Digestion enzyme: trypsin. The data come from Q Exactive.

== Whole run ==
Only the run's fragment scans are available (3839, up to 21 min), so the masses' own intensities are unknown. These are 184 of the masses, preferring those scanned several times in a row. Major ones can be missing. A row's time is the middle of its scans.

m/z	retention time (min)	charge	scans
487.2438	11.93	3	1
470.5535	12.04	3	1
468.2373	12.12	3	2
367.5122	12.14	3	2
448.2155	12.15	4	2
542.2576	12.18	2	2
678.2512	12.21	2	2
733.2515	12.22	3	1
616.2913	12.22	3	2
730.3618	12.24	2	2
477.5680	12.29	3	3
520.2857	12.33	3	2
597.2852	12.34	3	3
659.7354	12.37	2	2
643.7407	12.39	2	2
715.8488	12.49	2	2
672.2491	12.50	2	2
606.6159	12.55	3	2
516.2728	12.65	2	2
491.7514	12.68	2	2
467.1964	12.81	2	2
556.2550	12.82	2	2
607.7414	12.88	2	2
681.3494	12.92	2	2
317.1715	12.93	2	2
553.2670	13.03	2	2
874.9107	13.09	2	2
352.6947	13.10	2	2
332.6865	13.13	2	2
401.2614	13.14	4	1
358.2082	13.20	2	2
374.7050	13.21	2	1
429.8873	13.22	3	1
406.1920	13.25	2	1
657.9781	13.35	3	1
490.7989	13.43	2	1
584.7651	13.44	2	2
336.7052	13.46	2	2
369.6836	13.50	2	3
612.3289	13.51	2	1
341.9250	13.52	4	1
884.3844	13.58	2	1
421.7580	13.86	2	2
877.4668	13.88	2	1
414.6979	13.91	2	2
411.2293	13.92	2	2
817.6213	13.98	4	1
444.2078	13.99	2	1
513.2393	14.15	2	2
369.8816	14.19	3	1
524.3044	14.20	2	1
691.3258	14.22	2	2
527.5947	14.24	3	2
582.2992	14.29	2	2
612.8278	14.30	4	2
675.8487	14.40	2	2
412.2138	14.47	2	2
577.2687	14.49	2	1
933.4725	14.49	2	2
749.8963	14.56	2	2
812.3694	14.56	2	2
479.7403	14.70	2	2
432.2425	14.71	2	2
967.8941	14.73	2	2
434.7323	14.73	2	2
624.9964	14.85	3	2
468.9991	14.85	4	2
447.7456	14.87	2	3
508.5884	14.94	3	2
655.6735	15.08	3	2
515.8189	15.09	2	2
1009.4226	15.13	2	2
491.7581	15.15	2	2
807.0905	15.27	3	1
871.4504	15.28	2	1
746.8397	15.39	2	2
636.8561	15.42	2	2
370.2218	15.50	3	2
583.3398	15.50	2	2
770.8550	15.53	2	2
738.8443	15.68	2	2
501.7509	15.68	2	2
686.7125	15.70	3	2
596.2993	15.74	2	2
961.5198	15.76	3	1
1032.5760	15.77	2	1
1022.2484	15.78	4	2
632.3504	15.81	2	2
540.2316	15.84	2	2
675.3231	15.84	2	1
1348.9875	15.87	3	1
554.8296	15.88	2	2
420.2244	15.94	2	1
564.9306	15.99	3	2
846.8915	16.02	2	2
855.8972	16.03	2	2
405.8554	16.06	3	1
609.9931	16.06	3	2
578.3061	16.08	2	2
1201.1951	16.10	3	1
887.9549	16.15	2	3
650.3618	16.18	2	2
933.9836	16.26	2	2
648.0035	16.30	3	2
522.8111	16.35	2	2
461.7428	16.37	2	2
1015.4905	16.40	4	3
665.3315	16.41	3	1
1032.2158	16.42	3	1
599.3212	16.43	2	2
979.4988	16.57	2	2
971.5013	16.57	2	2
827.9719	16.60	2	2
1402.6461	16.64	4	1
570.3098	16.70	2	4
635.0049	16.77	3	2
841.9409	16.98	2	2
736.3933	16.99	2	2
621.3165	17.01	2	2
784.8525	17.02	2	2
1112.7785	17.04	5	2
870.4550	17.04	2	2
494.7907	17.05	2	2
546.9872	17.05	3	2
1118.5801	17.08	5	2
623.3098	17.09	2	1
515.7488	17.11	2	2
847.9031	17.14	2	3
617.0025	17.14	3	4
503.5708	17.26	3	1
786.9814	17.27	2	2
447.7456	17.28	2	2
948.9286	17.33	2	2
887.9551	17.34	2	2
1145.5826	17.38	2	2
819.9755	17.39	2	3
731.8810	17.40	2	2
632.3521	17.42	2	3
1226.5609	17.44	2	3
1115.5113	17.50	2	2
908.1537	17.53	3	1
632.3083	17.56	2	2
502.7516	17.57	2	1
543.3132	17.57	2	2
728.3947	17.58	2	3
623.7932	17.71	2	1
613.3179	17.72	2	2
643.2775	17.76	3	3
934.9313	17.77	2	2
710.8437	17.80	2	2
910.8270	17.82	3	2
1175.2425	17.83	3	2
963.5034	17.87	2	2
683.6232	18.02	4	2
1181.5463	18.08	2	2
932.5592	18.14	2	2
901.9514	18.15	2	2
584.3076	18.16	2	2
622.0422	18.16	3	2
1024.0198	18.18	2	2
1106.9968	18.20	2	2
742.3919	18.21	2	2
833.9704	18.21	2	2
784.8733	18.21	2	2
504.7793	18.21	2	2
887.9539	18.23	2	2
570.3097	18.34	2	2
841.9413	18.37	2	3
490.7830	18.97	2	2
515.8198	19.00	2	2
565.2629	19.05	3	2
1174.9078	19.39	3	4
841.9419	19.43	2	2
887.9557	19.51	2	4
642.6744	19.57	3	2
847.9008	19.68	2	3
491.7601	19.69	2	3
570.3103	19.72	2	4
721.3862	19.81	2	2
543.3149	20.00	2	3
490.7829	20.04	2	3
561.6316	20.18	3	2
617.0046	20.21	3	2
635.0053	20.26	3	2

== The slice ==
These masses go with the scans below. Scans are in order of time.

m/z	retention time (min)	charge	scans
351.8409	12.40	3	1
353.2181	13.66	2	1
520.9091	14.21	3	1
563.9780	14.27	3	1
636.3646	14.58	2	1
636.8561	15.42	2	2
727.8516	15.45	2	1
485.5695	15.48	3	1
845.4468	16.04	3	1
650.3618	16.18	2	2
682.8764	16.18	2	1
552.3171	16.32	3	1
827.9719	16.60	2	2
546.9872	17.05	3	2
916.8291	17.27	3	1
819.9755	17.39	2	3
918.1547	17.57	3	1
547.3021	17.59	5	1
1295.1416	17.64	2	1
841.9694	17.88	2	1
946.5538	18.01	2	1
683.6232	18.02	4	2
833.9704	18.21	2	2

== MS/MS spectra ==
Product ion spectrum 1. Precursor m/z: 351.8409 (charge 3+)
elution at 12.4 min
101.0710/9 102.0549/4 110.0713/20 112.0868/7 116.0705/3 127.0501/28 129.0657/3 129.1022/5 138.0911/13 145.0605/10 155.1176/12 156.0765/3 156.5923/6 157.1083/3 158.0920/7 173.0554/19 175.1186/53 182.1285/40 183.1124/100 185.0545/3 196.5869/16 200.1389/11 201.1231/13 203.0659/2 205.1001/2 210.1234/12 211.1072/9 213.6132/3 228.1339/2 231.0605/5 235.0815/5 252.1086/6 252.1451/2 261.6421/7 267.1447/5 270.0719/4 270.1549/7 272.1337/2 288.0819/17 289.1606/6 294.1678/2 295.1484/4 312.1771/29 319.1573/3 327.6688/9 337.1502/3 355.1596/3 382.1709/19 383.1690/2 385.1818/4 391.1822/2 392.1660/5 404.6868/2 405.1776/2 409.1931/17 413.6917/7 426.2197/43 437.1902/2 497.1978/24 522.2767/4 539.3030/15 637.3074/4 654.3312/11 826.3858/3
ID: QVGDDLNHR [very high, 99%]
Marked peaks:
m/z 101.0710: a(1)+
m/z 110.0713: immonium H
m/z 112.0868: immonium R-NH3
m/z 145.0605: int GD-CO
m/z 156.5923: y(2)++
m/z 157.1083: y(1)-H2O+
m/z 158.0920: y(1)-NH3+
m/z 173.0554: int GD
m/z 175.1186: y(1)+
m/z 200.1389: a(2)+
m/z 203.0659: int DD-CO
m/z 205.1001: y(3)-NH3++
m/z 210.1234: b(2)-H2O+
m/z 211.1072: b(2)-NH3+
m/z 213.6132: y(3)++
m/z 228.1339: b(2)+
m/z 231.0605: int DD
m/z 252.1086: int NH
m/z 261.6421: y(4)-NH3++
m/z 267.1447: b(3)-H2O+
m/z 270.1549: y(4)++
m/z 288.0819: int GDD
m/z 294.1678: y(2)-H2O+
m/z 295.1484: y(2)-NH3+
m/z 312.1771: y(2)+
m/z 319.1573: y(5)-NH3++
m/z 327.6688: y(5)++
m/z 382.1709: b(4)-H2O+
m/z 385.1818: y(6)++
m/z 404.6868: y(7)-H2O++
m/z 405.1776: y(7)-NH3++
m/z 409.1931: y(3)-NH3+
m/z 413.6917: y(7)++
m/z 426.2197: y(3)+
m/z 497.1978: b(5)-H2O+
m/z 522.2767: y(4)-NH3+
m/z 539.3030: y(4)+
m/z 637.3074: y(5)-NH3+
m/z 654.3312: y(5)+
m/z 826.3858: y(7)+

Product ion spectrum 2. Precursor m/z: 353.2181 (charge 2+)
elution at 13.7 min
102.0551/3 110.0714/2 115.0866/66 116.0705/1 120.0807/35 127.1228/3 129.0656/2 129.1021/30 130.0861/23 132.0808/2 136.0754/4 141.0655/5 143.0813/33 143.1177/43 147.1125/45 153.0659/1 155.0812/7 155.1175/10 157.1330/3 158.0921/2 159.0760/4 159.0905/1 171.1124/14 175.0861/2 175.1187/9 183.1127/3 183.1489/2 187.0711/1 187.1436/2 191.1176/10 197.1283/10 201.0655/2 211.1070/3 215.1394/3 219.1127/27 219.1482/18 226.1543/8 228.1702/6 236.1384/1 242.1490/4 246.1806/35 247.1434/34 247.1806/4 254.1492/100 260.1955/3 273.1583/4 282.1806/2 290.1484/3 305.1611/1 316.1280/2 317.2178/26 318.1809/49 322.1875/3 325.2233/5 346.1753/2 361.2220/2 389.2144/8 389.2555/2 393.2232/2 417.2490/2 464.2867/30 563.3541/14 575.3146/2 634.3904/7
ID: AAVFAVK [very high, 98%]
Marked peaks:
m/z 115.0866: a(2)+
m/z 120.0807: immonium F
m/z 129.1021: y(1)-H2O+
m/z 130.0861: y(1)-NH3+
m/z 143.0813: b(2)+
m/z 143.1177: int AV-CO
m/z 147.1125: y(1)+
m/z 171.1124: int AV
m/z 191.1176: int FA-CO
m/z 219.1127: int FA
m/z 219.1482: int VF-CO
m/z 228.1702: y(2)-H2O+
m/z 242.1490: b(3)+
m/z 246.1806: y(2)+
m/z 247.1434: int VF
m/z 282.1806: y(5)++
m/z 317.2178: y(3)+
m/z 318.1809: int AVF
m/z 361.2220: a(4)+
m/z 389.2144: b(4)+
m/z 417.2490: int VFAV
m/z 464.2867: y(4)+
m/z 563.3541: y(5)+
m/z 634.3904: y(6)+

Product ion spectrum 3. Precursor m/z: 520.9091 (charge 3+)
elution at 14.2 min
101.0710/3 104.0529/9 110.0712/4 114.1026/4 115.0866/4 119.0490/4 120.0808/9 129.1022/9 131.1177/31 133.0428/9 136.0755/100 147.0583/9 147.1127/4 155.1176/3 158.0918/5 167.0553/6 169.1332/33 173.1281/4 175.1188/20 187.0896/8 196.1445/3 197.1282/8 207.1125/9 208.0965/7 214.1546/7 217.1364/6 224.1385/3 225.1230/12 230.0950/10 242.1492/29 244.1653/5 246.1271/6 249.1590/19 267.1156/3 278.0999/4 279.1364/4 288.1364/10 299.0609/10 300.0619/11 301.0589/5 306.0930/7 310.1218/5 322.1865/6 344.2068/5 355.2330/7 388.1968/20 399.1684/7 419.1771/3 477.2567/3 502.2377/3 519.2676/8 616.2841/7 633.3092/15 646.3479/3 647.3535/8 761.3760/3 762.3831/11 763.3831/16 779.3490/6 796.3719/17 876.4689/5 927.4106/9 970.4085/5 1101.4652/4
ID: no confident match

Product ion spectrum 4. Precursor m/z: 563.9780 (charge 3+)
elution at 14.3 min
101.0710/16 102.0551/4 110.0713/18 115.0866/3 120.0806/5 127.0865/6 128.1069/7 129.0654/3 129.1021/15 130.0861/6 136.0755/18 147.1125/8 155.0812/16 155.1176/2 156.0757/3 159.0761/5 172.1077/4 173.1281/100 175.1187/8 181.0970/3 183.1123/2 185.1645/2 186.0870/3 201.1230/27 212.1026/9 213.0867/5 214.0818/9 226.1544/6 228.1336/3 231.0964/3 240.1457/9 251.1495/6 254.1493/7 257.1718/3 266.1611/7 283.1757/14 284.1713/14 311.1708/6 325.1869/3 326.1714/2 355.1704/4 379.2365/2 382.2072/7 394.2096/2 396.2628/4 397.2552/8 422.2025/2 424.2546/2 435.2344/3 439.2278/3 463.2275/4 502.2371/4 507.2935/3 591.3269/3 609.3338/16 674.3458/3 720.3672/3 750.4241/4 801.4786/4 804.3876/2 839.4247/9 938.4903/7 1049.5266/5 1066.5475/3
ID: TVLGPGVQVTEPDLHK [very high, 99%]
Marked peaks:
m/z 101.0710: immonium Q
m/z 102.0551: immonium E
m/z 110.0713: immonium H
m/z 127.0865: int GP-CO
m/z 129.1021: y(1)-H2O+
m/z 130.0861: y(1)-NH3+
m/z 147.1125: y(1)+
m/z 155.0812: int GP
m/z 173.1281: a(2)+
m/z 183.1123: b(2)-H2O+
m/z 201.1230: b(2)+
m/z 212.1026: int GPG
m/z 213.0867: int PD
m/z 228.1336: int VQ
m/z 231.0964: int TE
m/z 251.1495: int LH
m/z 254.1493: int PGV
m/z 266.1611: y(2)-H2O+
m/z 284.1713: y(2)+
m/z 311.1708: int GPGV
m/z 325.1869: int LGPG
m/z 326.1714: int PDL
m/z 382.2072: int PGVQ
m/z 397.2552: y(3)+
m/z 463.2275: int PDLH
m/z 507.2935: b(6)-H2O+
m/z 591.3269: y(5)-H2O+
m/z 609.3338: y(5)+
m/z 720.3672: y(6)-H2O+
m/z 839.4247: y(7)+
m/z 938.4903: y(8)+
m/z 1049.5266: y(9)-NH3+
m/z 1066.5475: y(9)+

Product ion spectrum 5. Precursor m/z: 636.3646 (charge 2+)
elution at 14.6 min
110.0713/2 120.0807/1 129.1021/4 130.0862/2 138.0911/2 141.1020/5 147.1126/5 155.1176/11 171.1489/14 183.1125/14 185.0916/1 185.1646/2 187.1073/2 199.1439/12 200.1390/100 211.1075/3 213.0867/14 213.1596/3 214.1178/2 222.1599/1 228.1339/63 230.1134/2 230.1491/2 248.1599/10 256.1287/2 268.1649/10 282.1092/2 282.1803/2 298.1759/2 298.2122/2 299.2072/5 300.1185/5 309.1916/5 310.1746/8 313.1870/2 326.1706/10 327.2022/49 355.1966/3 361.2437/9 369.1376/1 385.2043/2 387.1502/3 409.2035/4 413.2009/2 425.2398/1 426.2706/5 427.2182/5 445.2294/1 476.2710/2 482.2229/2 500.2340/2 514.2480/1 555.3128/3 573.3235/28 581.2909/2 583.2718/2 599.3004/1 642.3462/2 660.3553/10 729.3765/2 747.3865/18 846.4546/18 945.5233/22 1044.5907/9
ID: NLVVVSSPDLTK [very high, 99%]
Marked peaks:
m/z 129.1021: y(1)-H2O+
m/z 130.0862: y(1)-NH3+
m/z 147.1126: y(1)+
m/z 171.1489: int VV-CO
m/z 185.0916: int SP
m/z 185.1646: int LV-CO
m/z 187.1073: int VS
m/z 199.1439: int VV
m/z 200.1390: a(2)+
m/z 211.1075: b(2)-NH3+
m/z 213.0867: int PD
m/z 213.1596: int LV
m/z 228.1339: b(2)+
m/z 230.1491: y(2)-H2O+
m/z 248.1599: y(2)+
m/z 282.1092: int SPD-H2O
m/z 298.2122: int VVV
m/z 299.2072: a(3)+
m/z 300.1185: int SPD
m/z 309.1916: b(3)-H2O+
m/z 310.1746: b(3)-NH3+
m/z 326.1706: int PDL
m/z 327.2022: b(3)+
m/z 361.2437: y(3)+
m/z 387.1502: int SSPD
m/z 413.2009: int SPDL
m/z 426.2706: b(4)+
m/z 427.2182: int PDLT
m/z 476.2710: y(4)+
m/z 555.3128: y(5)-H2O+
m/z 573.3235: y(5)+
m/z 642.3462: y(6)-H2O+
m/z 660.3553: y(6)+
m/z 729.3765: y(7)-H2O+
m/z 747.3865: y(7)+
m/z 846.4546: y(8)+
m/z 945.5233: y(9)+
m/z 1044.5907: y(10)+

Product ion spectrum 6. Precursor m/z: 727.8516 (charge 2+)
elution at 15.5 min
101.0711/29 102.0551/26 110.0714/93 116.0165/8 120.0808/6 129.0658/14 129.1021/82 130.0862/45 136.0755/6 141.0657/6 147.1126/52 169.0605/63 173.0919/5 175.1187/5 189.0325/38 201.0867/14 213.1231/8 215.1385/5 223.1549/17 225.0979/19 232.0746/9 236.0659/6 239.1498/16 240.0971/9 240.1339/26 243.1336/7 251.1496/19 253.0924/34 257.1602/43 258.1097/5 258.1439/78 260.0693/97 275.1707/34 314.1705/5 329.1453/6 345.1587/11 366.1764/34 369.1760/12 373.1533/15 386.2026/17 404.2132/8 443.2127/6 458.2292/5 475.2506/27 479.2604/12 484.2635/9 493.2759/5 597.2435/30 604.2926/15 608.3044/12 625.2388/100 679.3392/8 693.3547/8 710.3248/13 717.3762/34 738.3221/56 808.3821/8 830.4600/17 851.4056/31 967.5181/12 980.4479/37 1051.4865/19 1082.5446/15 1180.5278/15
ID: [Formyl]-C[Carbamidomethyl]AIDHILEAEQK [high, 90%]
Marked peaks:
m/z 101.0711: immonium Q
m/z 102.0551: immonium E
m/z 110.0714: immonium H
m/z 129.1021: y(1)-H2O+
m/z 130.0862: y(1)-NH3+
m/z 147.1126: y(1)+
m/z 173.0919: int EA-CO
m/z 189.0325: b(1)+
m/z 201.0867: int EA
m/z 215.1385: int LE-CO
m/z 223.1549: int HI-CO
m/z 225.0979: int DH-CO
m/z 232.0746: a(2)+
m/z 240.0971: int EQ-H2O
m/z 243.1336: int LE
m/z 251.1496: int HI
m/z 253.0924: int DH
m/z 257.1602: y(2)-H2O+
m/z 258.1097: int EQ
m/z 258.1439: y(2)-NH3+
m/z 260.0693: b(2)+
m/z 275.1707: y(2)+
m/z 314.1705: int LEA
m/z 329.1453: int AEQ
m/z 345.1587: a(3)+
m/z 366.1764: int IDH
m/z 373.1533: b(3)+
m/z 386.2026: y(3)-H2O+
m/z 404.2132: y(3)+
m/z 443.2127: int LEAE
m/z 475.2506: y(4)+
m/z 479.2604: int IDHI
m/z 484.2635: y(8)++
m/z 493.2759: int HILE
m/z 597.2435: a(5)+
m/z 604.2926: y(5)+
m/z 625.2388: b(5)+
m/z 710.3248: a(6)+
m/z 717.3762: y(6)+
m/z 738.3221: b(6)+
m/z 830.4600: y(7)+
m/z 851.4056: b(7)+
m/z 967.5181: y(8)+
m/z 980.4479: b(8)+
m/z 1051.4865: b(9)+
m/z 1082.5446: y(9)+
m/z 1180.5278: b(10)+

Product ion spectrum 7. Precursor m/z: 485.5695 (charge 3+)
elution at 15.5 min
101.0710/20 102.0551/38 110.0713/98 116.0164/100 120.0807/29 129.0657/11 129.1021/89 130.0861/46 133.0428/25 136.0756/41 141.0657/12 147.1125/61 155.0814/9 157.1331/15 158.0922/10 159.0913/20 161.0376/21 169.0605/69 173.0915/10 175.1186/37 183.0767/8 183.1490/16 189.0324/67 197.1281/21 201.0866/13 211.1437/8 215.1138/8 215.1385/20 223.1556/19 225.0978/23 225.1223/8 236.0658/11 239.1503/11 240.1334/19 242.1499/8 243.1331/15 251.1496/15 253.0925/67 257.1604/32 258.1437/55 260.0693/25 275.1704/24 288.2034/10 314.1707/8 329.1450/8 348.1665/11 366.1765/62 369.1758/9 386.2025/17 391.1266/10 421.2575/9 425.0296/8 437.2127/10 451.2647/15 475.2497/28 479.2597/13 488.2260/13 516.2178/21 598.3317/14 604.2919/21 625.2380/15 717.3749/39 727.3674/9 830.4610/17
Same neutral mass as scan 6, in a different charge state and at about the same time. The peaks in common include scan 6's b(2)+, b(5)+, y(1)+, y(2)+, y(4)+, y(5)+, y(6)+ and y(7)+.
ID: [Formyl]-C[Carbamidomethyl]AIDHILEAEQK [high, 90%]
Marked peaks:
m/z 101.0710: immonium Q
m/z 102.0551: immonium E
m/z 110.0713: immonium H
m/z 129.1021: y(1)-H2O+
m/z 130.0861: y(1)-NH3+
m/z 133.0428: immonium C(cam)
m/z 147.1125: y(1)+
m/z 161.0376: a(1)+
m/z 189.0324: b(1)+
m/z 257.1604: y(2)-H2O+
m/z 258.1437: y(2)-NH3+
m/z 260.0693: b(2)+
m/z 275.1704: y(2)+
m/z 314.1707: int LEA
m/z 329.1450: int AEQ
m/z 366.1765: int IDH
m/z 386.2025: y(3)-H2O+
m/z 437.2127: int AIDH
m/z 475.2497: y(4)+
m/z 479.2597: int IDHI
m/z 604.2919: y(5)+
m/z 625.2380: b(5)+
m/z 717.3749: y(6)+
m/z 830.4610: y(7)+

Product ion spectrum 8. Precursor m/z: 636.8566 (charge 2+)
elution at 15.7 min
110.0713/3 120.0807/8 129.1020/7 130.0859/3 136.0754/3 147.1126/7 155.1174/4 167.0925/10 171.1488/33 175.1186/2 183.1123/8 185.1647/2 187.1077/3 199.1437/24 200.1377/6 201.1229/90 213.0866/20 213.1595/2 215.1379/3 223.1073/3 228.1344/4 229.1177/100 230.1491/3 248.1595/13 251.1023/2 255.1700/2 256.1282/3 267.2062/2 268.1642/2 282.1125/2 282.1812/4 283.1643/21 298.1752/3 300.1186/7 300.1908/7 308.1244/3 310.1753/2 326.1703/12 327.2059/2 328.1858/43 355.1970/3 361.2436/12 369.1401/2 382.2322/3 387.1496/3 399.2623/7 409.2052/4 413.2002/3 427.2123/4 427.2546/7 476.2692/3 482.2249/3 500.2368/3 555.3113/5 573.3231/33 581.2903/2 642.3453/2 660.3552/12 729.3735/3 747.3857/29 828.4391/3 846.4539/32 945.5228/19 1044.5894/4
Compared with scan 5, this peptide measures about 0.98 Da heavier. Recurring here: that scan's y(3)+, y(4)+, y(5)+, y(6)+, y(7)+, y(8)+, y(9)+ and y(10)+. Moved by the same mass: scan 5's b(2)+ to 229.1177, b(3)+ to 328.1858, b(4)+ to 427.2546.
ID: N[Deamidated]LVVVSSPDLTK [very high, 98%]
Marked peaks:
m/z 129.1020: y(1)-H2O+
m/z 130.0859: y(1)-NH3+
m/z 147.1126: y(1)+
m/z 171.1488: int VV-CO
m/z 185.1647: int LV-CO
m/z 187.1077: int VS
m/z 199.1437: int VV
m/z 201.1229: a(2)+
m/z 213.0866: int PD
m/z 213.1595: int LV
m/z 215.1379: int LT
m/z 229.1177: b(2)+
m/z 230.1491: y(2)-H2O+
m/z 248.1595: y(2)+
m/z 300.1186: int SPD
m/z 300.1908: a(3)+
m/z 310.1753: b(3)-H2O+
m/z 326.1703: int PDL
m/z 328.1858: b(3)+
m/z 361.2436: y(3)+
m/z 387.1496: int SSPD
m/z 399.2623: a(4)+
m/z 413.2002: int SPDL
m/z 427.2546: b(4)+
m/z 476.2692: y(4)+
m/z 555.3113: y(5)-H2O+
m/z 573.3231: y(5)+
m/z 642.3453: y(6)-H2O+
m/z 660.3552: y(6)+
m/z 729.3735: y(7)-H2O+
m/z 747.3857: y(7)+
m/z 828.4391: y(8)-H2O+
m/z 846.4539: y(8)+
m/z 945.5228: y(9)+
m/z 1044.5894: y(10)+

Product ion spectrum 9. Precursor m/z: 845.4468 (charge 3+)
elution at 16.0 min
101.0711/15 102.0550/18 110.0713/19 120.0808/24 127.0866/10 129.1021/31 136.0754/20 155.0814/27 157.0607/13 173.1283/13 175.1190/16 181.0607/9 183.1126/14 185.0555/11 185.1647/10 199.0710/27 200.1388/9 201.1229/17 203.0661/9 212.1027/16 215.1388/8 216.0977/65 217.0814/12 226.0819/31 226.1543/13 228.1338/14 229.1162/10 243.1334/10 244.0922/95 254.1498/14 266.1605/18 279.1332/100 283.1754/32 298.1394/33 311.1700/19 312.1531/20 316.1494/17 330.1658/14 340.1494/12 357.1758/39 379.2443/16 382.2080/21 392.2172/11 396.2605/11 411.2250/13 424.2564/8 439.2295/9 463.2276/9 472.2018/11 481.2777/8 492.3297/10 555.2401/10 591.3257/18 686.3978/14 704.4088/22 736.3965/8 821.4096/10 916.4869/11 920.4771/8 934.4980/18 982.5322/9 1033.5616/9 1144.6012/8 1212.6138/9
ID: NELDTVLGPGVQVTEPDLHKLPY [low, 45%]; else NEIDTVLGPGVQVTEPDLHKLPY [low, 45%]
Mass alone cannot separate the I and L versions.
Marked peaks (best match):
m/z 101.0711: immonium Q
m/z 102.0550: immonium E
m/z 110.0713: immonium H
m/z 136.0754: immonium Y
m/z 212.1027: int GPG
m/z 216.0977: a(2)+
m/z 226.0819: b(2)-H2O+
m/z 244.0922: b(2)+
m/z 254.1498: int PGV
m/z 279.1332: y(2)+
m/z 298.1394: int DTV-H2O
m/z 311.1700: int GPGV
m/z 312.1531: int LDT-H2O
m/z 316.1494: int DTV
m/z 330.1658: int LDT
m/z 340.1494: b(3)-NH3+
m/z 357.1758: b(3)+
m/z 379.2443: int LHK
m/z 382.2080: int PGVQ
m/z 392.2172: y(3)+
m/z 463.2276: int PDLH
m/z 472.2018: b(4)+
m/z 481.2777: int PGVQV
m/z 492.3297: int LHKL
m/z 555.2401: b(5)-H2O+
m/z 591.3257: int PDLHK
m/z 704.4088: int PDLHKL
m/z 982.5322: y(8)+
m/z 1212.6138: y(10)+

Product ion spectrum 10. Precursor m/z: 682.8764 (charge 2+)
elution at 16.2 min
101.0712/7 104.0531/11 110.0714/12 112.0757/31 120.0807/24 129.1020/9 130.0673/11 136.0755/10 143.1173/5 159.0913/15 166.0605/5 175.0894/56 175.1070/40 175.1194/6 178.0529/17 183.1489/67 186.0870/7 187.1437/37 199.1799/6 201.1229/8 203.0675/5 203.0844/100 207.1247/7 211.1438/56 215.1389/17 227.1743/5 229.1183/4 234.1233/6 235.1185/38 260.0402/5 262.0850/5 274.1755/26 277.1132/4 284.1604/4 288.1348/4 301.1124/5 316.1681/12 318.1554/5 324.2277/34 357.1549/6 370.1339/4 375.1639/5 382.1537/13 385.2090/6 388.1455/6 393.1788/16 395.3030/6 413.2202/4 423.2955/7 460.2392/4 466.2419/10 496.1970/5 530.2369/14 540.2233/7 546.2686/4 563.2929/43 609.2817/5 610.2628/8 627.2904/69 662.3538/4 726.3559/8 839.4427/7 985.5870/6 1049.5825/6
ID: MAIPLLVPHM[Oxidation]NL [very high, 99%]
Marked peaks:
m/z 104.0531: immonium M
m/z 110.0714: immonium H
m/z 175.0894: a(2)+
m/z 203.0844: b(2)+
m/z 229.1183: y(2)-NH3+
m/z 316.1681: b(3)+
m/z 324.2277: int IPL
m/z 382.1537: int PHM[Oxidation]
m/z 393.1788: y(3)+
m/z 413.2202: b(4)+
m/z 423.2955: int PLLV
m/z 466.2419: y(4)-CH4SO+
m/z 496.1970: int PHM[Oxidation]N
m/z 530.2369: y(4)+
m/z 563.2929: y(5)-CH4SO+
m/z 610.2628: y(5)-NH3+
m/z 627.2904: y(5)+
m/z 726.3559: y(6)+
m/z 839.4427: y(7)+
m/z 985.5870: y(9)-CH4SO+
m/z 1049.5825: y(9)+

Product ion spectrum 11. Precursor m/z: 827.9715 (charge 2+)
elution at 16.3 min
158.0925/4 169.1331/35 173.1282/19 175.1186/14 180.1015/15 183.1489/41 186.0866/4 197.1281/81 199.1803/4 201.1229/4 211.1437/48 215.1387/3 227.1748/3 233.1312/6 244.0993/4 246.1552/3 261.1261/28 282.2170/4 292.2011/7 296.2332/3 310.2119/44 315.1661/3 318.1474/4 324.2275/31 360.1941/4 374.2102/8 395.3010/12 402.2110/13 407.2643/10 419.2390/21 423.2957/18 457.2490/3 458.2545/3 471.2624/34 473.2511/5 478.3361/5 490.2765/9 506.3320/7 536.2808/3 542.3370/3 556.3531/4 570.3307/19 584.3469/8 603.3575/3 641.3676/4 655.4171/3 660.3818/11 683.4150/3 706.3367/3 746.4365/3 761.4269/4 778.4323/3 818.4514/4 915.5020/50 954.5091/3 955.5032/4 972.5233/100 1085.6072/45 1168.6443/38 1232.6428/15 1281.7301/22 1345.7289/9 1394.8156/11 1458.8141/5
ID: VPIIM[Oxidation]IGPGTGLAPFR [very high, 99%]
Marked peaks:
m/z 158.0925: y(1)-NH3+
m/z 169.1331: a(2)+
m/z 175.1186: y(1)+
m/z 183.1489: int PI-CO
m/z 197.1281: b(2)+
m/z 199.1803: int II-CO
m/z 211.1437: int PI
m/z 227.1748: int II
m/z 233.1312: int IM[Oxidation]-CO
m/z 261.1261: int IM[Oxidation]
m/z 282.2170: a(3)+
m/z 292.2011: b(3)-H2O+
m/z 310.2119: b(3)+
m/z 318.1474: int M[Oxidation]IG
m/z 324.2275: int PII
m/z 374.2102: int IIM[Oxidation]
m/z 395.3010: a(4)+
m/z 402.2110: y(3)-NH3+
m/z 419.2390: y(3)+
m/z 423.2957: b(4)+
m/z 458.2545: y(9)++
m/z 471.2624: int PIIM[Oxidation]
m/z 473.2511: y(4)-NH3+
m/z 490.2765: y(4)+
m/z 506.3320: b(5)-CH4SO+
m/z 542.3370: a(5)+
m/z 570.3307: b(5)+
m/z 584.3469: int PIIM[Oxidation]I
m/z 603.3575: y(5)+
m/z 641.3676: int PIIM[Oxidation]IG
m/z 655.4171: a(6)+
m/z 660.3818: y(6)+
m/z 683.4150: b(6)+
m/z 746.4365: y(15)-CH4SO++
m/z 761.4269: y(7)+
m/z 778.4323: y(15)++
m/z 818.4514: y(8)+
m/z 915.5020: y(9)+
m/z 954.5091: y(10)-H2O+
m/z 955.5032: y(10)-NH3+
m/z 972.5233: y(10)+
m/z 1085.6072: y(11)+
m/z 1168.6443: y(12)-CH4SO+
m/z 1232.6428: y(12)+
m/z 1281.7301: y(13)-CH4SO+
m/z 1345.7289: y(13)+
m/z 1394.8156: y(14)-CH4SO+
m/z 1458.8141: y(14)+

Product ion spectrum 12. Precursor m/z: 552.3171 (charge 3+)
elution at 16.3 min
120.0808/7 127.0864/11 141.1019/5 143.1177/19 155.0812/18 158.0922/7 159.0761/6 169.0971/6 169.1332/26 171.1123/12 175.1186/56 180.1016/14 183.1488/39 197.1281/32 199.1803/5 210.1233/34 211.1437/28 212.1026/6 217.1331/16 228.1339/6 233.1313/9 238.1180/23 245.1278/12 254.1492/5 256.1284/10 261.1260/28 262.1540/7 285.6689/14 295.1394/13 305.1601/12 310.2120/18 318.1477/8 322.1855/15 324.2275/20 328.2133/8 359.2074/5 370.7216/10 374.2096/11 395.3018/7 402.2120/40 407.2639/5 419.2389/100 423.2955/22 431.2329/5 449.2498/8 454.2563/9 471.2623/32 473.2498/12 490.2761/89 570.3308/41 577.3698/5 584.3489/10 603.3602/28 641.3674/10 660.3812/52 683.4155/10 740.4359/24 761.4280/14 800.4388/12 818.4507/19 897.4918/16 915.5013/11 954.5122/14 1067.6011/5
Same neutral mass as scan 11, at another charge and at about the same time. The peaks in common include scan 11's y(1)+, y(3)+, y(4)+, y(5)+, y(6)+, y(7)+, y(8)+ and y(9)+.
ID: VPIIM[Oxidation]IGPGTGLAPFR [very high, 98%]
Marked peaks:
m/z 120.0808: immonium F
m/z 127.0864: int GP-CO
m/z 141.1019: int AP-CO
m/z 143.1177: int IG-CO
m/z 155.0812: int GP
m/z 158.0922: y(1)-NH3+
m/z 159.0761: int GT
m/z 169.0971: int AP
m/z 169.1332: a(2)+
m/z 171.1123: int IG
m/z 175.1186: y(1)+
m/z 183.1488: int PI-CO
m/z 197.1281: b(2)+
m/z 210.1233: y(3)++
m/z 211.1437: int PI
m/z 212.1026: int GPG
m/z 217.1331: int PF-CO
m/z 233.1313: int IM[Oxidation]-CO
m/z 238.1180: int PGT-H2O
m/z 245.1278: int PF
m/z 256.1284: int PGT
m/z 261.1260: int IM[Oxidation]
m/z 305.1601: y(2)-NH3+
m/z 310.2120: b(3)+
m/z 318.1477: int M[Oxidation]IG
m/z 322.1855: y(2)+
m/z 324.2275: int PII
m/z 374.2096: int IIM[Oxidation]
m/z 395.3018: a(4)+
m/z 402.2120: y(3)-NH3+
m/z 419.2389: y(3)+
m/z 423.2955: b(4)+
m/z 431.2329: int IM[Oxidation]IG
m/z 449.2498: y(9)-H2O++
m/z 471.2623: int PIIM[Oxidation]
m/z 473.2498: y(4)-NH3+
m/z 490.2761: y(4)+
m/z 570.3308: b(5)+
m/z 584.3489: int PIIM[Oxidation]I
m/z 603.3602: y(5)+
m/z 641.3674: int PIIM[Oxidation]IG
m/z 660.3812: y(6)+
m/z 683.4155: b(6)+
m/z 740.4359: b(7)+
m/z 761.4280: y(7)+
m/z 800.4388: y(8)-H2O+
m/z 818.4507: y(8)+
m/z 897.4918: y(9)-H2O+
m/z 915.5013: y(9)+
m/z 954.5122: y(10)-H2O+
m/z 1067.6011: y(11)-H2O+

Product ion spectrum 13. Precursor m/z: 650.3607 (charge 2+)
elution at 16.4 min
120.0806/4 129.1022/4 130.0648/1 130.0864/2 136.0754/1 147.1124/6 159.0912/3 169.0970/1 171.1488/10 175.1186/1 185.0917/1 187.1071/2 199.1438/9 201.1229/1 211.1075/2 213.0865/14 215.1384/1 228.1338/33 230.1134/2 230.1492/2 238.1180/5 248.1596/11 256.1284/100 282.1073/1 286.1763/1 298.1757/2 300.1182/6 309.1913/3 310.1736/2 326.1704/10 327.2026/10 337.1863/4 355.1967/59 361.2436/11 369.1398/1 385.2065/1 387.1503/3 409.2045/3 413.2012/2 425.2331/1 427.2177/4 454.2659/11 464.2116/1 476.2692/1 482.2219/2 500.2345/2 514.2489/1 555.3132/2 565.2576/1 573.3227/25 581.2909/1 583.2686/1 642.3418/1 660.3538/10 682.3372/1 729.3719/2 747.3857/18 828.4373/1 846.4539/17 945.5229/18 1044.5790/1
Compared with scan 5, this peptide measures about 27.99 Da heavier. The peaks in common include scan 5's y(2)+, y(3)+, y(4)+, y(5)+, y(6)+, y(7)+, y(8)+ and y(9)+. Shifted by that mass: scan 5's b(2)+ to 256.1284, b(3)+ to 355.1967, b(4)+ to 454.2659.
ID: [Formyl]-NLVVVSSPDLTK [high, 85%]
Marked peaks:
m/z 129.1022: y(1)-H2O+
m/z 130.0864: y(1)-NH3+
m/z 147.1124: y(1)+
m/z 169.0970: int VS-H2O
m/z 171.1488: int VV-CO
m/z 185.0917: int SP
m/z 187.1071: int VS
m/z 199.1438: int VV
m/z 213.0865: int PD
m/z 215.1384: int LT
m/z 228.1338: a(2)+
m/z 230.1492: y(2)-H2O+
m/z 238.1180: b(2)-H2O+
m/z 248.1596: y(2)+
m/z 256.1284: b(2)+
m/z 282.1073: int SPD-H2O
m/z 286.1763: int VVS
m/z 300.1182: int SPD
m/z 326.1704: int PDL
m/z 327.2026: a(3)+
m/z 337.1863: b(3)-H2O+
m/z 355.1967: b(3)+
m/z 361.2436: y(3)+
m/z 387.1503: int SSPD
m/z 413.2012: int SPDL
m/z 427.2177: int PDLT
m/z 454.2659: b(4)+
m/z 476.2692: y(4)+
m/z 555.3132: y(5)-H2O+
m/z 573.3227: y(5)+
m/z 642.3418: y(6)-H2O+
m/z 660.3538: y(6)+
m/z 729.3719: y(7)-H2O+
m/z 747.3857: y(7)+
m/z 828.4373: y(8)-H2O+
m/z 846.4539: y(8)+
m/z 945.5229: y(9)+

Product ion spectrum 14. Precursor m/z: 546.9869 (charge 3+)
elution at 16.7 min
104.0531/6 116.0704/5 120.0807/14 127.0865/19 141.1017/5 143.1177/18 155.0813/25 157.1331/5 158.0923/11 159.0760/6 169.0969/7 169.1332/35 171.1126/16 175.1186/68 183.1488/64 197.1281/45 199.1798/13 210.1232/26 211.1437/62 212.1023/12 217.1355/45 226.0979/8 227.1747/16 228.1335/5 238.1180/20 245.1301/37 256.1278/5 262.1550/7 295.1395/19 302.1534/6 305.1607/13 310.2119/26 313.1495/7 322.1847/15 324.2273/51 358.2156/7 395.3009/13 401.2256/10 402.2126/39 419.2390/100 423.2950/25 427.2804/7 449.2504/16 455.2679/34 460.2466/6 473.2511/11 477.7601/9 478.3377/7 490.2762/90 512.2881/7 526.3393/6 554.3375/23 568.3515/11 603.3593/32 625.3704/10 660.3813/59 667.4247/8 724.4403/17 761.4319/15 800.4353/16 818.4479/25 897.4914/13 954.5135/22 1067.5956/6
Relative to scan 11, the neutral mass is about 15.99 Da lighter. Recurring here: scan 11's b(4)+, y(1)+, y(3)+, y(4)+, y(5)+, y(6)+, y(7)+ and y(8)+. Shifted by that mass: that scan's b(5)+ to 554.3375, b(6)+ to 667.4247.
ID: VPIIMIGPGTGLAPFR [very high, 99%]
Marked peaks:
m/z 104.0531: immonium M
m/z 120.0807: immonium F
m/z 127.0865: int GP-CO
m/z 141.1017: int AP-CO
m/z 143.1177: int IG-CO
m/z 155.0813: int GP
m/z 158.0923: y(1)-NH3+
m/z 159.0760: int GT
m/z 169.0969: int AP
m/z 169.1332: a(2)+
m/z 171.1126: int IG
m/z 175.1186: y(1)+
m/z 183.1488: int PI-CO
m/z 197.1281: b(2)+
m/z 199.1798: int II-CO
m/z 210.1232: y(3)++
m/z 211.1437: int PI
m/z 212.1023: int GPG
m/z 217.1355: int IM-CO
m/z 227.1747: int II
m/z 238.1180: int PGT-H2O
m/z 245.1301: int IM
m/z 256.1278: int PGT
m/z 302.1534: int MIG
m/z 305.1607: y(2)-NH3+
m/z 310.2119: b(3)+
m/z 313.1495: int GPGT
m/z 322.1847: y(2)+
m/z 324.2273: int PII
m/z 358.2156: int IIM
m/z 395.3009: a(4)+
m/z 401.2256: y(3)-H2O+
m/z 402.2126: y(3)-NH3+
m/z 419.2390: y(3)+
m/z 423.2950: b(4)+
m/z 449.2504: y(9)-H2O++
m/z 455.2679: int PIIM
m/z 473.2511: y(4)-NH3+
m/z 477.7601: y(10)-H2O++
m/z 490.2762: y(4)+
m/z 526.3393: a(5)+
m/z 554.3375: b(5)+
m/z 568.3515: int PIIMI
m/z 603.3593: y(5)+
m/z 625.3704: int PIIMIG
m/z 660.3813: y(6)+
m/z 667.4247: b(6)+
m/z 724.4403: b(7)+
m/z 761.4319: y(7)+
m/z 800.4353: y(8)-H2O+
m/z 818.4479: y(8)+
m/z 897.4914: y(9)-H2O+
m/z 954.5135: y(10)-H2O+
m/z 1067.5956: y(11)-H2O+

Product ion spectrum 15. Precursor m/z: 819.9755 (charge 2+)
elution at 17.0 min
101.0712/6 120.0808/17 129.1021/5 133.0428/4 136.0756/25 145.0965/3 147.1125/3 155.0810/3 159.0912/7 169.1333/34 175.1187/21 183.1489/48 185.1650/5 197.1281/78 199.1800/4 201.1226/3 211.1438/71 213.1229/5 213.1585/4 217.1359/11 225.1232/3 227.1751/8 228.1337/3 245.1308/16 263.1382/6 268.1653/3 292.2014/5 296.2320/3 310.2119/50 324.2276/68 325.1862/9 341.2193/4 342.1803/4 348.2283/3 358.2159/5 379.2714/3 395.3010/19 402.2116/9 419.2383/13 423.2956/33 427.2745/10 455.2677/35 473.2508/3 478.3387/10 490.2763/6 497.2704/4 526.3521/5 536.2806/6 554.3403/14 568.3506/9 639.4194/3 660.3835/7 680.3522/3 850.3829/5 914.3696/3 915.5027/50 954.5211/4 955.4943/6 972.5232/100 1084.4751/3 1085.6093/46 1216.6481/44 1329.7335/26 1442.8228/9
The same neutral mass as scan 14, in a different charge state and at about the same time. Recurring here: that scan's b(2)+, b(3)+, b(4)+, b(5)+, y(1)+, y(3)+, y(4)+ and y(6)+.
ID: VPIIMIGPGTGLAPFR [very high, 99%]
Marked peaks:
m/z 120.0808: immonium F
m/z 155.0810: int GP
m/z 169.1333: a(2)+
m/z 175.1187: y(1)+
m/z 183.1489: int PI-CO
m/z 197.1281: b(2)+
m/z 199.1800: int II-CO
m/z 211.1438: int PI
m/z 217.1359: int IM-CO
m/z 227.1751: int II
m/z 245.1308: int IM
m/z 268.1653: int IGP
m/z 292.2014: b(3)-H2O+
m/z 310.2119: b(3)+
m/z 324.2276: int PII
m/z 325.1862: int IGPG
m/z 358.2159: int IIM
m/z 395.3010: a(4)+
m/z 402.2116: y(3)-NH3+
m/z 419.2383: y(3)+
m/z 423.2956: b(4)+
m/z 455.2677: int PIIM
m/z 473.2508: y(4)-NH3+
m/z 490.2763: y(4)+
m/z 497.2704: int PGTGLA
m/z 554.3403: b(5)+
m/z 568.3506: int PIIMI
m/z 660.3835: y(6)+
m/z 915.5027: y(9)+
m/z 954.5211: y(10)-H2O+
m/z 955.4943: y(10)-NH3+
m/z 972.5232: y(10)+
m/z 1085.6093: y(11)+
m/z 1216.6481: y(12)+
m/z 1329.7335: y(13)+
m/z 1442.8228: y(14)+

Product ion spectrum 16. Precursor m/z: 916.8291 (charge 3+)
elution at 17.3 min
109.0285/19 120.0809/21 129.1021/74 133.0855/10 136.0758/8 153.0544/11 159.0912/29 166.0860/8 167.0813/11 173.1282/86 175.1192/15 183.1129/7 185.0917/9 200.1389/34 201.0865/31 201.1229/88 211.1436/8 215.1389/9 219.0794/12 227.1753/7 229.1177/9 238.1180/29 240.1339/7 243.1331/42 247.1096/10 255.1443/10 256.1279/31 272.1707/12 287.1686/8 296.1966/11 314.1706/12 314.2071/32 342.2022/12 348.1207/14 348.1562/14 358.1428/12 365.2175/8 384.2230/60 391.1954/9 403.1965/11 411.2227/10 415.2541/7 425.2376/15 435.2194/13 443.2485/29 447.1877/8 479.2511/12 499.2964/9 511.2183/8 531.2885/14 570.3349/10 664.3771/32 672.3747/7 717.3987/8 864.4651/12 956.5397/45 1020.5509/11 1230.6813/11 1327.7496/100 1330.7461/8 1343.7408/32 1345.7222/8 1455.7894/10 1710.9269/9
ID: SLLEVM[Oxidation]AEFPSAKPPLGVFFAGVAPR at M+2 [high, 90%]
Marked peaks:
m/z 120.0809: immonium F
m/z 167.0813: int PS-H2O
m/z 173.1282: a(2)+
m/z 175.1192: y(1)+
m/z 183.1129: b(2)-H2O+
m/z 185.0917: int PS
m/z 200.1389: int AK
m/z 201.0865: int AE
m/z 201.1229: b(2)+
m/z 211.1436: int PL
m/z 215.1389: int LE-CO
m/z 219.0794: int M[Oxidation]A
m/z 227.1753: int LL
m/z 229.1177: int EV
m/z 238.1180: int PSA-H2O
m/z 243.1331: int LE
m/z 247.1096: int VM[Oxidation]
m/z 255.1443: y(2)-NH3+
m/z 256.1279: int PSA
m/z 272.1707: y(2)+
m/z 287.1686: int SAK
m/z 296.1966: b(3)-H2O+
m/z 314.2071: b(3)+
m/z 342.2022: int LEV
m/z 348.1207: int M[Oxidation]AE
m/z 348.1562: int AEF
m/z 365.2175: int PPLG
m/z 384.2230: int PSAK
m/z 403.1965: int FPSA
m/z 415.2541: a(4)+
m/z 425.2376: b(4)-H2O+
m/z 443.2485: b(4)+
m/z 447.1877: int EVM[Oxidation]A
m/z 499.2964: y(5)+
m/z 570.3349: y(6)+
m/z 664.3771: y(13)++
m/z 717.3987: y(7)+
m/z 864.4651: y(8)+
m/z 1020.5509: y(10)+
m/z 1230.6813: y(12)+
m/z 1327.7496: y(13)+

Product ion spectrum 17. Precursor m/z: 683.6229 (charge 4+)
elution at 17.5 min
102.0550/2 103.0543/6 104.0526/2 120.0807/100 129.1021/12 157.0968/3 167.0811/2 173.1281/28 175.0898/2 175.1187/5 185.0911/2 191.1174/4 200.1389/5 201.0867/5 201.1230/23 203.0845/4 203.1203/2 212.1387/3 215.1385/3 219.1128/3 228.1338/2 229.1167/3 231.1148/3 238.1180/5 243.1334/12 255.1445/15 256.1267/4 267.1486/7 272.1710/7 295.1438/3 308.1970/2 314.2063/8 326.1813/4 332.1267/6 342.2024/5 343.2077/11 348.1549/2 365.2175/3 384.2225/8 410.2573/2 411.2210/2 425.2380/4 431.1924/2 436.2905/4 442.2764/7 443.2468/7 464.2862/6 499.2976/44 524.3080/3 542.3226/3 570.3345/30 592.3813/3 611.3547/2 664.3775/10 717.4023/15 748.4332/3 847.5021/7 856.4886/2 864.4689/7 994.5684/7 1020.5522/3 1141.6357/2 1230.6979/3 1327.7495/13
ID: SLLEVMAEFPSAKPPLGVFFAGVAPR at M+1 [very high, 99%]
Marked peaks:
m/z 102.0550: immonium E
m/z 104.0526: immonium M
m/z 120.0807: immonium F
m/z 129.1021: int GV-CO
m/z 157.0968: int GV
m/z 167.0811: int PS-H2O
m/z 173.1281: a(2)+
m/z 175.0898: int MA-CO
m/z 175.1187: y(1)+
m/z 185.0911: int PS
m/z 191.1174: int FA-CO
m/z 200.1389: int AK
m/z 201.0867: int AE
m/z 201.1230: b(2)+
m/z 203.0845: int MA
m/z 203.1203: int VM-CO
m/z 215.1385: int LE-CO
m/z 219.1128: int FA
m/z 228.1338: int AGV
m/z 229.1167: int EV
m/z 231.1148: int VM
m/z 238.1180: int PSA-H2O
m/z 243.1334: int LE
m/z 255.1445: y(2)-NH3+
m/z 256.1267: int PSA
m/z 267.1486: int FF-CO
m/z 272.1710: y(2)+
m/z 295.1438: int FF
m/z 308.1970: int PPL
m/z 314.2063: b(3)+
m/z 326.1813: y(3)-NH3+
m/z 332.1267: int MAE
m/z 342.2024: int LEV
m/z 343.2077: y(3)+
m/z 348.1549: int AEF
m/z 365.2175: int PPLG
m/z 384.2225: int PSAK
m/z 425.2380: b(4)-H2O+
m/z 431.1924: int EVMA
m/z 436.2905: int KPPL
m/z 442.2764: y(4)+
m/z 443.2468: b(4)+
m/z 464.2862: int PPLGV
m/z 499.2976: y(5)+
m/z 524.3080: b(5)-H2O+
m/z 542.3226: b(5)+
m/z 570.3345: y(6)+
m/z 611.3547: int PPLGVF
m/z 664.3775: y(13)++
m/z 717.4023: y(7)+
m/z 864.4689: y(8)+
m/z 1020.5522: y(10)+
m/z 1230.6979: y(12)+
m/z 1327.7495: y(13)+

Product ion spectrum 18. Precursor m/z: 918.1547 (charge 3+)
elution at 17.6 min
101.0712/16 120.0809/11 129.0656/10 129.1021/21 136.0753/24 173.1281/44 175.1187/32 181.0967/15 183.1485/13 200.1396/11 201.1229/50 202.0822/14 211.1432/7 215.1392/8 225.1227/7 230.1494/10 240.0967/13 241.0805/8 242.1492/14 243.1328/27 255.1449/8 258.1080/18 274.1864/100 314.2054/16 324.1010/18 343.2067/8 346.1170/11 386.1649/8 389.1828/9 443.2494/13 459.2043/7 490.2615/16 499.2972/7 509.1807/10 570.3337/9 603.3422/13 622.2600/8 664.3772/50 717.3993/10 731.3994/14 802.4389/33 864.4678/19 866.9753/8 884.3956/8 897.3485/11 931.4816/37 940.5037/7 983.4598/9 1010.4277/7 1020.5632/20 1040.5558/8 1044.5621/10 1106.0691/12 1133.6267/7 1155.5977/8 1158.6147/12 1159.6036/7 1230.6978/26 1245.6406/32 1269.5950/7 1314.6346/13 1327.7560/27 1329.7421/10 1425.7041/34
ID: no peptide assigned

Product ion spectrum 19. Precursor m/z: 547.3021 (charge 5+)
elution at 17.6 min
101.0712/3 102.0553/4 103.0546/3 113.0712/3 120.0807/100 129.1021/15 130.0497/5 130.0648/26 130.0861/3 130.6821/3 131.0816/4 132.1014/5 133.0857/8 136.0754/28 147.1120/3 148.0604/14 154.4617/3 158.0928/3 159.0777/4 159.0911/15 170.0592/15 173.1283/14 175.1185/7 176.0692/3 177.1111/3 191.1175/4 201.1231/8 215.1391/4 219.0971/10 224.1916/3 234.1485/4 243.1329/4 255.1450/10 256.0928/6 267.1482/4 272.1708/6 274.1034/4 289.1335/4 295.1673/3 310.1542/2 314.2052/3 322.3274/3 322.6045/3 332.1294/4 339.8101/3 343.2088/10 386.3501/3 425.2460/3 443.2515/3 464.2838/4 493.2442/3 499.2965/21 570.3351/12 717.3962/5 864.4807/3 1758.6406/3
ID: SLLEVMAEFPSAKPPLGVFFAGVAPR at M+2 [high, 90%]
Marked peaks:
m/z 102.0553: immonium E
m/z 120.0807: immonium F
m/z 131.0816: int SA-CO
m/z 158.0928: y(1)-NH3+
m/z 159.0777: int SA
m/z 173.1283: a(2)+
m/z 175.1185: y(1)+
m/z 201.1231: b(2)+
m/z 215.1391: int LE-CO
m/z 243.1329: int LE
m/z 255.1450: y(2)-NH3+
m/z 272.1708: y(2)+
m/z 314.2052: b(3)+
m/z 332.1294: int MAE
m/z 343.2088: y(3)+
m/z 443.2515: b(4)+
m/z 464.2838: int PPLGV
m/z 499.2965: y(5)+
m/z 570.3351: y(6)+
m/z 717.3962: y(7)+
m/z 864.4807: y(8)+

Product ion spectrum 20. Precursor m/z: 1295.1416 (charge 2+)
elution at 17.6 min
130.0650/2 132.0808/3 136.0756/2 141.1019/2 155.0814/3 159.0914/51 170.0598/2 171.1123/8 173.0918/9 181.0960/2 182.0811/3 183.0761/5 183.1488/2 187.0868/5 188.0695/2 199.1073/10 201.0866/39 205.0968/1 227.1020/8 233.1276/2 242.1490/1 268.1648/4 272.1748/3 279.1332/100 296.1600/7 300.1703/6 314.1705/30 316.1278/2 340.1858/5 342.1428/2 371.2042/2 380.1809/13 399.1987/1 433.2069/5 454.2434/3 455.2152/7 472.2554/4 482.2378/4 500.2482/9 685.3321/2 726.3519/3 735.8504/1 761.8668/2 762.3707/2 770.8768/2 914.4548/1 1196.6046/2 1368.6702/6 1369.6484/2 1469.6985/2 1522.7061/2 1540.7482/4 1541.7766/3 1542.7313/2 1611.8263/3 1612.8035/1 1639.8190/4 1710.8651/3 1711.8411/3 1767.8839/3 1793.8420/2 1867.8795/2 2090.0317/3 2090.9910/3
ID: EALWPELDTILREEGDTAVATPY [high, 90%]
Marked peaks:
m/z 136.0756: immonium Y
m/z 159.0914: immonium W
m/z 171.1123: int AV
m/z 173.0918: a(2)+
m/z 181.0960: int TP-H2O
m/z 182.0811: y(1)+
m/z 183.0761: b(2)-H2O+
m/z 199.1073: int TP
m/z 201.0866: b(2)+
m/z 227.1020: int PE
m/z 242.1490: int AVA
m/z 272.1748: int LW-CO
m/z 279.1332: y(2)+
m/z 296.1600: b(3)-H2O+
m/z 300.1703: int LW
m/z 314.1705: b(3)+
m/z 340.1858: int PEL
m/z 371.2042: int ALW
m/z 380.1809: y(3)+
m/z 433.2069: y(4)-H2O+
m/z 455.2152: int PELD
m/z 472.2554: a(4)+
m/z 482.2378: b(4)-H2O+
m/z 500.2482: b(4)+
m/z 726.3519: b(6)+
m/z 2090.0317: y(19)+

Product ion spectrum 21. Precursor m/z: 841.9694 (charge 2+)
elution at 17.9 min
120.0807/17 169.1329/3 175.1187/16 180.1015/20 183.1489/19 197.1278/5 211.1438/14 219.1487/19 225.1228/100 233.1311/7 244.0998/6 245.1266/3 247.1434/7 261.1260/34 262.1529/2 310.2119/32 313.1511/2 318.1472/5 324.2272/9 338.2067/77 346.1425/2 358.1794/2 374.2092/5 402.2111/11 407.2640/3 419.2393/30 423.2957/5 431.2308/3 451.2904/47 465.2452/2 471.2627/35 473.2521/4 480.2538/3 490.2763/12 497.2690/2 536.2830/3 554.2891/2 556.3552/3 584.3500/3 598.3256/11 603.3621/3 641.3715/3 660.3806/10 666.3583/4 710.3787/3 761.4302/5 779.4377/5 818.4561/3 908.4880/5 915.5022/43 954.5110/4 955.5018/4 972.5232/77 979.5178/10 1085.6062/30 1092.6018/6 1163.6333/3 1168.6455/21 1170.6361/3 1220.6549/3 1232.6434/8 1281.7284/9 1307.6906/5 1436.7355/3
Against scan 12, the neutral mass is about 27.99 Da heavier. Shared peaks include scan 12's y(1)+, y(3)+, y(4)+, y(5)+, y(6)+, y(7)+, y(8)+ and y(9)+. Moved by the same mass: that scan's b(2)+ to 225.1228, b(3)+ to 338.2067, b(4)+ to 451.2904, b(5)+ to 598.3256.
ID: [Formyl]-VPIIM[Oxidation]IGPGTGLAPFR [high, 90%]
Marked peaks:
m/z 120.0807: immonium F
m/z 175.1187: y(1)+
m/z 183.1489: int PI-CO
m/z 197.1278: a(2)+
m/z 211.1438: int PI
m/z 225.1228: b(2)+
m/z 233.1311: int IM[Oxidation]-CO
m/z 245.1266: int PF
m/z 261.1260: int IM[Oxidation]
m/z 310.2119: a(3)+
m/z 313.1511: int GPGT
m/z 318.1472: int M[Oxidation]IG
m/z 324.2272: int PII
m/z 338.2067: b(3)+
m/z 374.2092: int IIM[Oxidation]
m/z 402.2111: y(3)-NH3+
m/z 419.2393: y(3)+
m/z 423.2957: a(4)+
m/z 431.2308: int IM[Oxidation]IG
m/z 451.2904: b(4)+
m/z 471.2627: int PIIM[Oxidation]
m/z 473.2521: y(4)-NH3+
m/z 490.2763: y(4)+
m/z 497.2690: int PGTGLA
m/z 584.3500: int PIIM[Oxidation]I
m/z 598.3256: b(5)+
m/z 603.3621: y(5)+
m/z 641.3715: int PIIM[Oxidation]IG
m/z 660.3806: y(6)+
m/z 761.4302: y(7)+
m/z 818.4561: y(8)+
m/z 915.5022: y(9)+
m/z 954.5110: y(10)-H2O+
m/z 955.5018: y(10)-NH3+
m/z 972.5232: y(10)+
m/z 1085.6062: y(11)+
m/z 1168.6455: y(12)-CH4SO+
m/z 1232.6434: y(12)+
m/z 1281.7284: y(13)-CH4SO+

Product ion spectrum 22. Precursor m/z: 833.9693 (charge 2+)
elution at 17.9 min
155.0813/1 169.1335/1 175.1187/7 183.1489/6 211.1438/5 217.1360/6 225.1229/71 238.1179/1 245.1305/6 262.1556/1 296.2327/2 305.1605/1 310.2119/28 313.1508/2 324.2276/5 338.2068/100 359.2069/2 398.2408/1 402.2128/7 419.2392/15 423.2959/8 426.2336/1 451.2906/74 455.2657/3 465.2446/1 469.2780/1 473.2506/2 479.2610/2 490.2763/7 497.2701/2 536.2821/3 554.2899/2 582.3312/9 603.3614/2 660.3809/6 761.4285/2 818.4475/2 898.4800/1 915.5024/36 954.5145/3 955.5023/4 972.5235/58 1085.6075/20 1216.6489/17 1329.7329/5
Relative to scan 21, the neutral mass is about 16.00 Da lighter. Recurring here: scan 21's y(4)+, y(5)+, y(6)+, y(7)+, y(8)+, y(9)+, y(10)+ and y(11)+. Shifted by that mass: scan 21's b(5)+ to 582.3312, y(12)+ to 1216.6489.
ID: [Formyl]-VPIIMIGPGTGLAPFR [high, 90%]
Marked peaks:
m/z 155.0813: int GP
m/z 175.1187: y(1)+
m/z 183.1489: int PI-CO
m/z 211.1438: int PI
m/z 217.1360: int IM-CO
m/z 225.1229: b(2)+
m/z 245.1305: int IM
m/z 305.1605: y(2)-NH3+
m/z 310.2119: a(3)+
m/z 313.1508: int GPGT
m/z 324.2276: int PII
m/z 338.2068: b(3)+
m/z 402.2128: y(3)-NH3+
m/z 419.2392: y(3)+
m/z 423.2959: a(4)+
m/z 426.2336: int PGTGL
m/z 451.2906: b(4)+
m/z 455.2657: int PIIM
m/z 473.2506: y(4)-NH3+
m/z 490.2763: y(4)+
m/z 497.2701: int PGTGLA
m/z 582.3312: b(5)+
m/z 603.3614: y(5)+
m/z 660.3809: y(6)+
m/z 761.4285: y(7)+
m/z 818.4475: y(8)+
m/z 898.4800: y(9)-NH3+
m/z 915.5024: y(9)+
m/z 954.5145: y(10)-H2O+
m/z 955.5023: y(10)-NH3+
m/z 972.5235: y(10)+
m/z 1085.6075: y(11)+
m/z 1216.6489: y(12)+
m/z 1329.7329: y(13)+

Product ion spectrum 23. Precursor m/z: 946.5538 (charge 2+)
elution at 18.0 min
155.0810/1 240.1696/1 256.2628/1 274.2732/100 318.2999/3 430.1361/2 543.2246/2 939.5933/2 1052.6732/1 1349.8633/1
ID: [Formyl]-SC[Carbamidomethyl]PGIILALPILGITIGR [low, 40%]
Marked peaks:
m/z 430.1361: b(4)+
m/z 543.2246: b(5)+
m/z 939.5933: y(9)+
m/z 1052.6732: y(10)+
m/z 1349.8633: y(13)+

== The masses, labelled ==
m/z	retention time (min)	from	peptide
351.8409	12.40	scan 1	QVGDDLNHR
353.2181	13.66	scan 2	AAVFAVK
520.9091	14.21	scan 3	no label
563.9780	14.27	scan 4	TVLGPGVQVTEPDLHK
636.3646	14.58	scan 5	NLVVVSSPDLTK
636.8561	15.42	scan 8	N[Deamidated]LVVVSSPDLTK
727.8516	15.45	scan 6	[Formyl]-C[Carbamidomethyl]AIDHILEAEQK
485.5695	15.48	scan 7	[Formyl]-C[Carbamidomethyl]AIDHILEAEQK
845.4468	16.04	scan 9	NELDTVLGPGVQVTEPDLHKLPY (I or L uncertain)
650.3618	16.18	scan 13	[Formyl]-NLVVVSSPDLTK
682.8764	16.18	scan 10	MAIPLLVPHM[Oxidation]NL
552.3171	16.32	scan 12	VPIIM[Oxidation]IGPGTGLAPFR
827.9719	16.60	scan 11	VPIIM[Oxidation]IGPGTGLAPFR
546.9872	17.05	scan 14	VPIIMIGPGTGLAPFR
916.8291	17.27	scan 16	SLLEVM[Oxidation]AEFPSAKPPLGVFFAGVAPR at M+2
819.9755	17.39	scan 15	VPIIMIGPGTGLAPFR
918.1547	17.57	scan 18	no label
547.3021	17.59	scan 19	SLLEVMAEFPSAKPPLGVFFAGVAPR at M+2
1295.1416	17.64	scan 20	EALWPELDTILREEGDTAVATPY
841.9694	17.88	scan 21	[Formyl]-VPIIM[Oxidation]IGPGTGLAPFR
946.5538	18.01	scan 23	[Formyl]-SC[Carbamidomethyl]PGIILALPILGITIGR (only a guess)
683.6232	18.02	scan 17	SLLEVMAEFPSAKPPLGVFFAGVAPR at M+1
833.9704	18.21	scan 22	[Formyl]-VPIIMIGPGTGLAPFR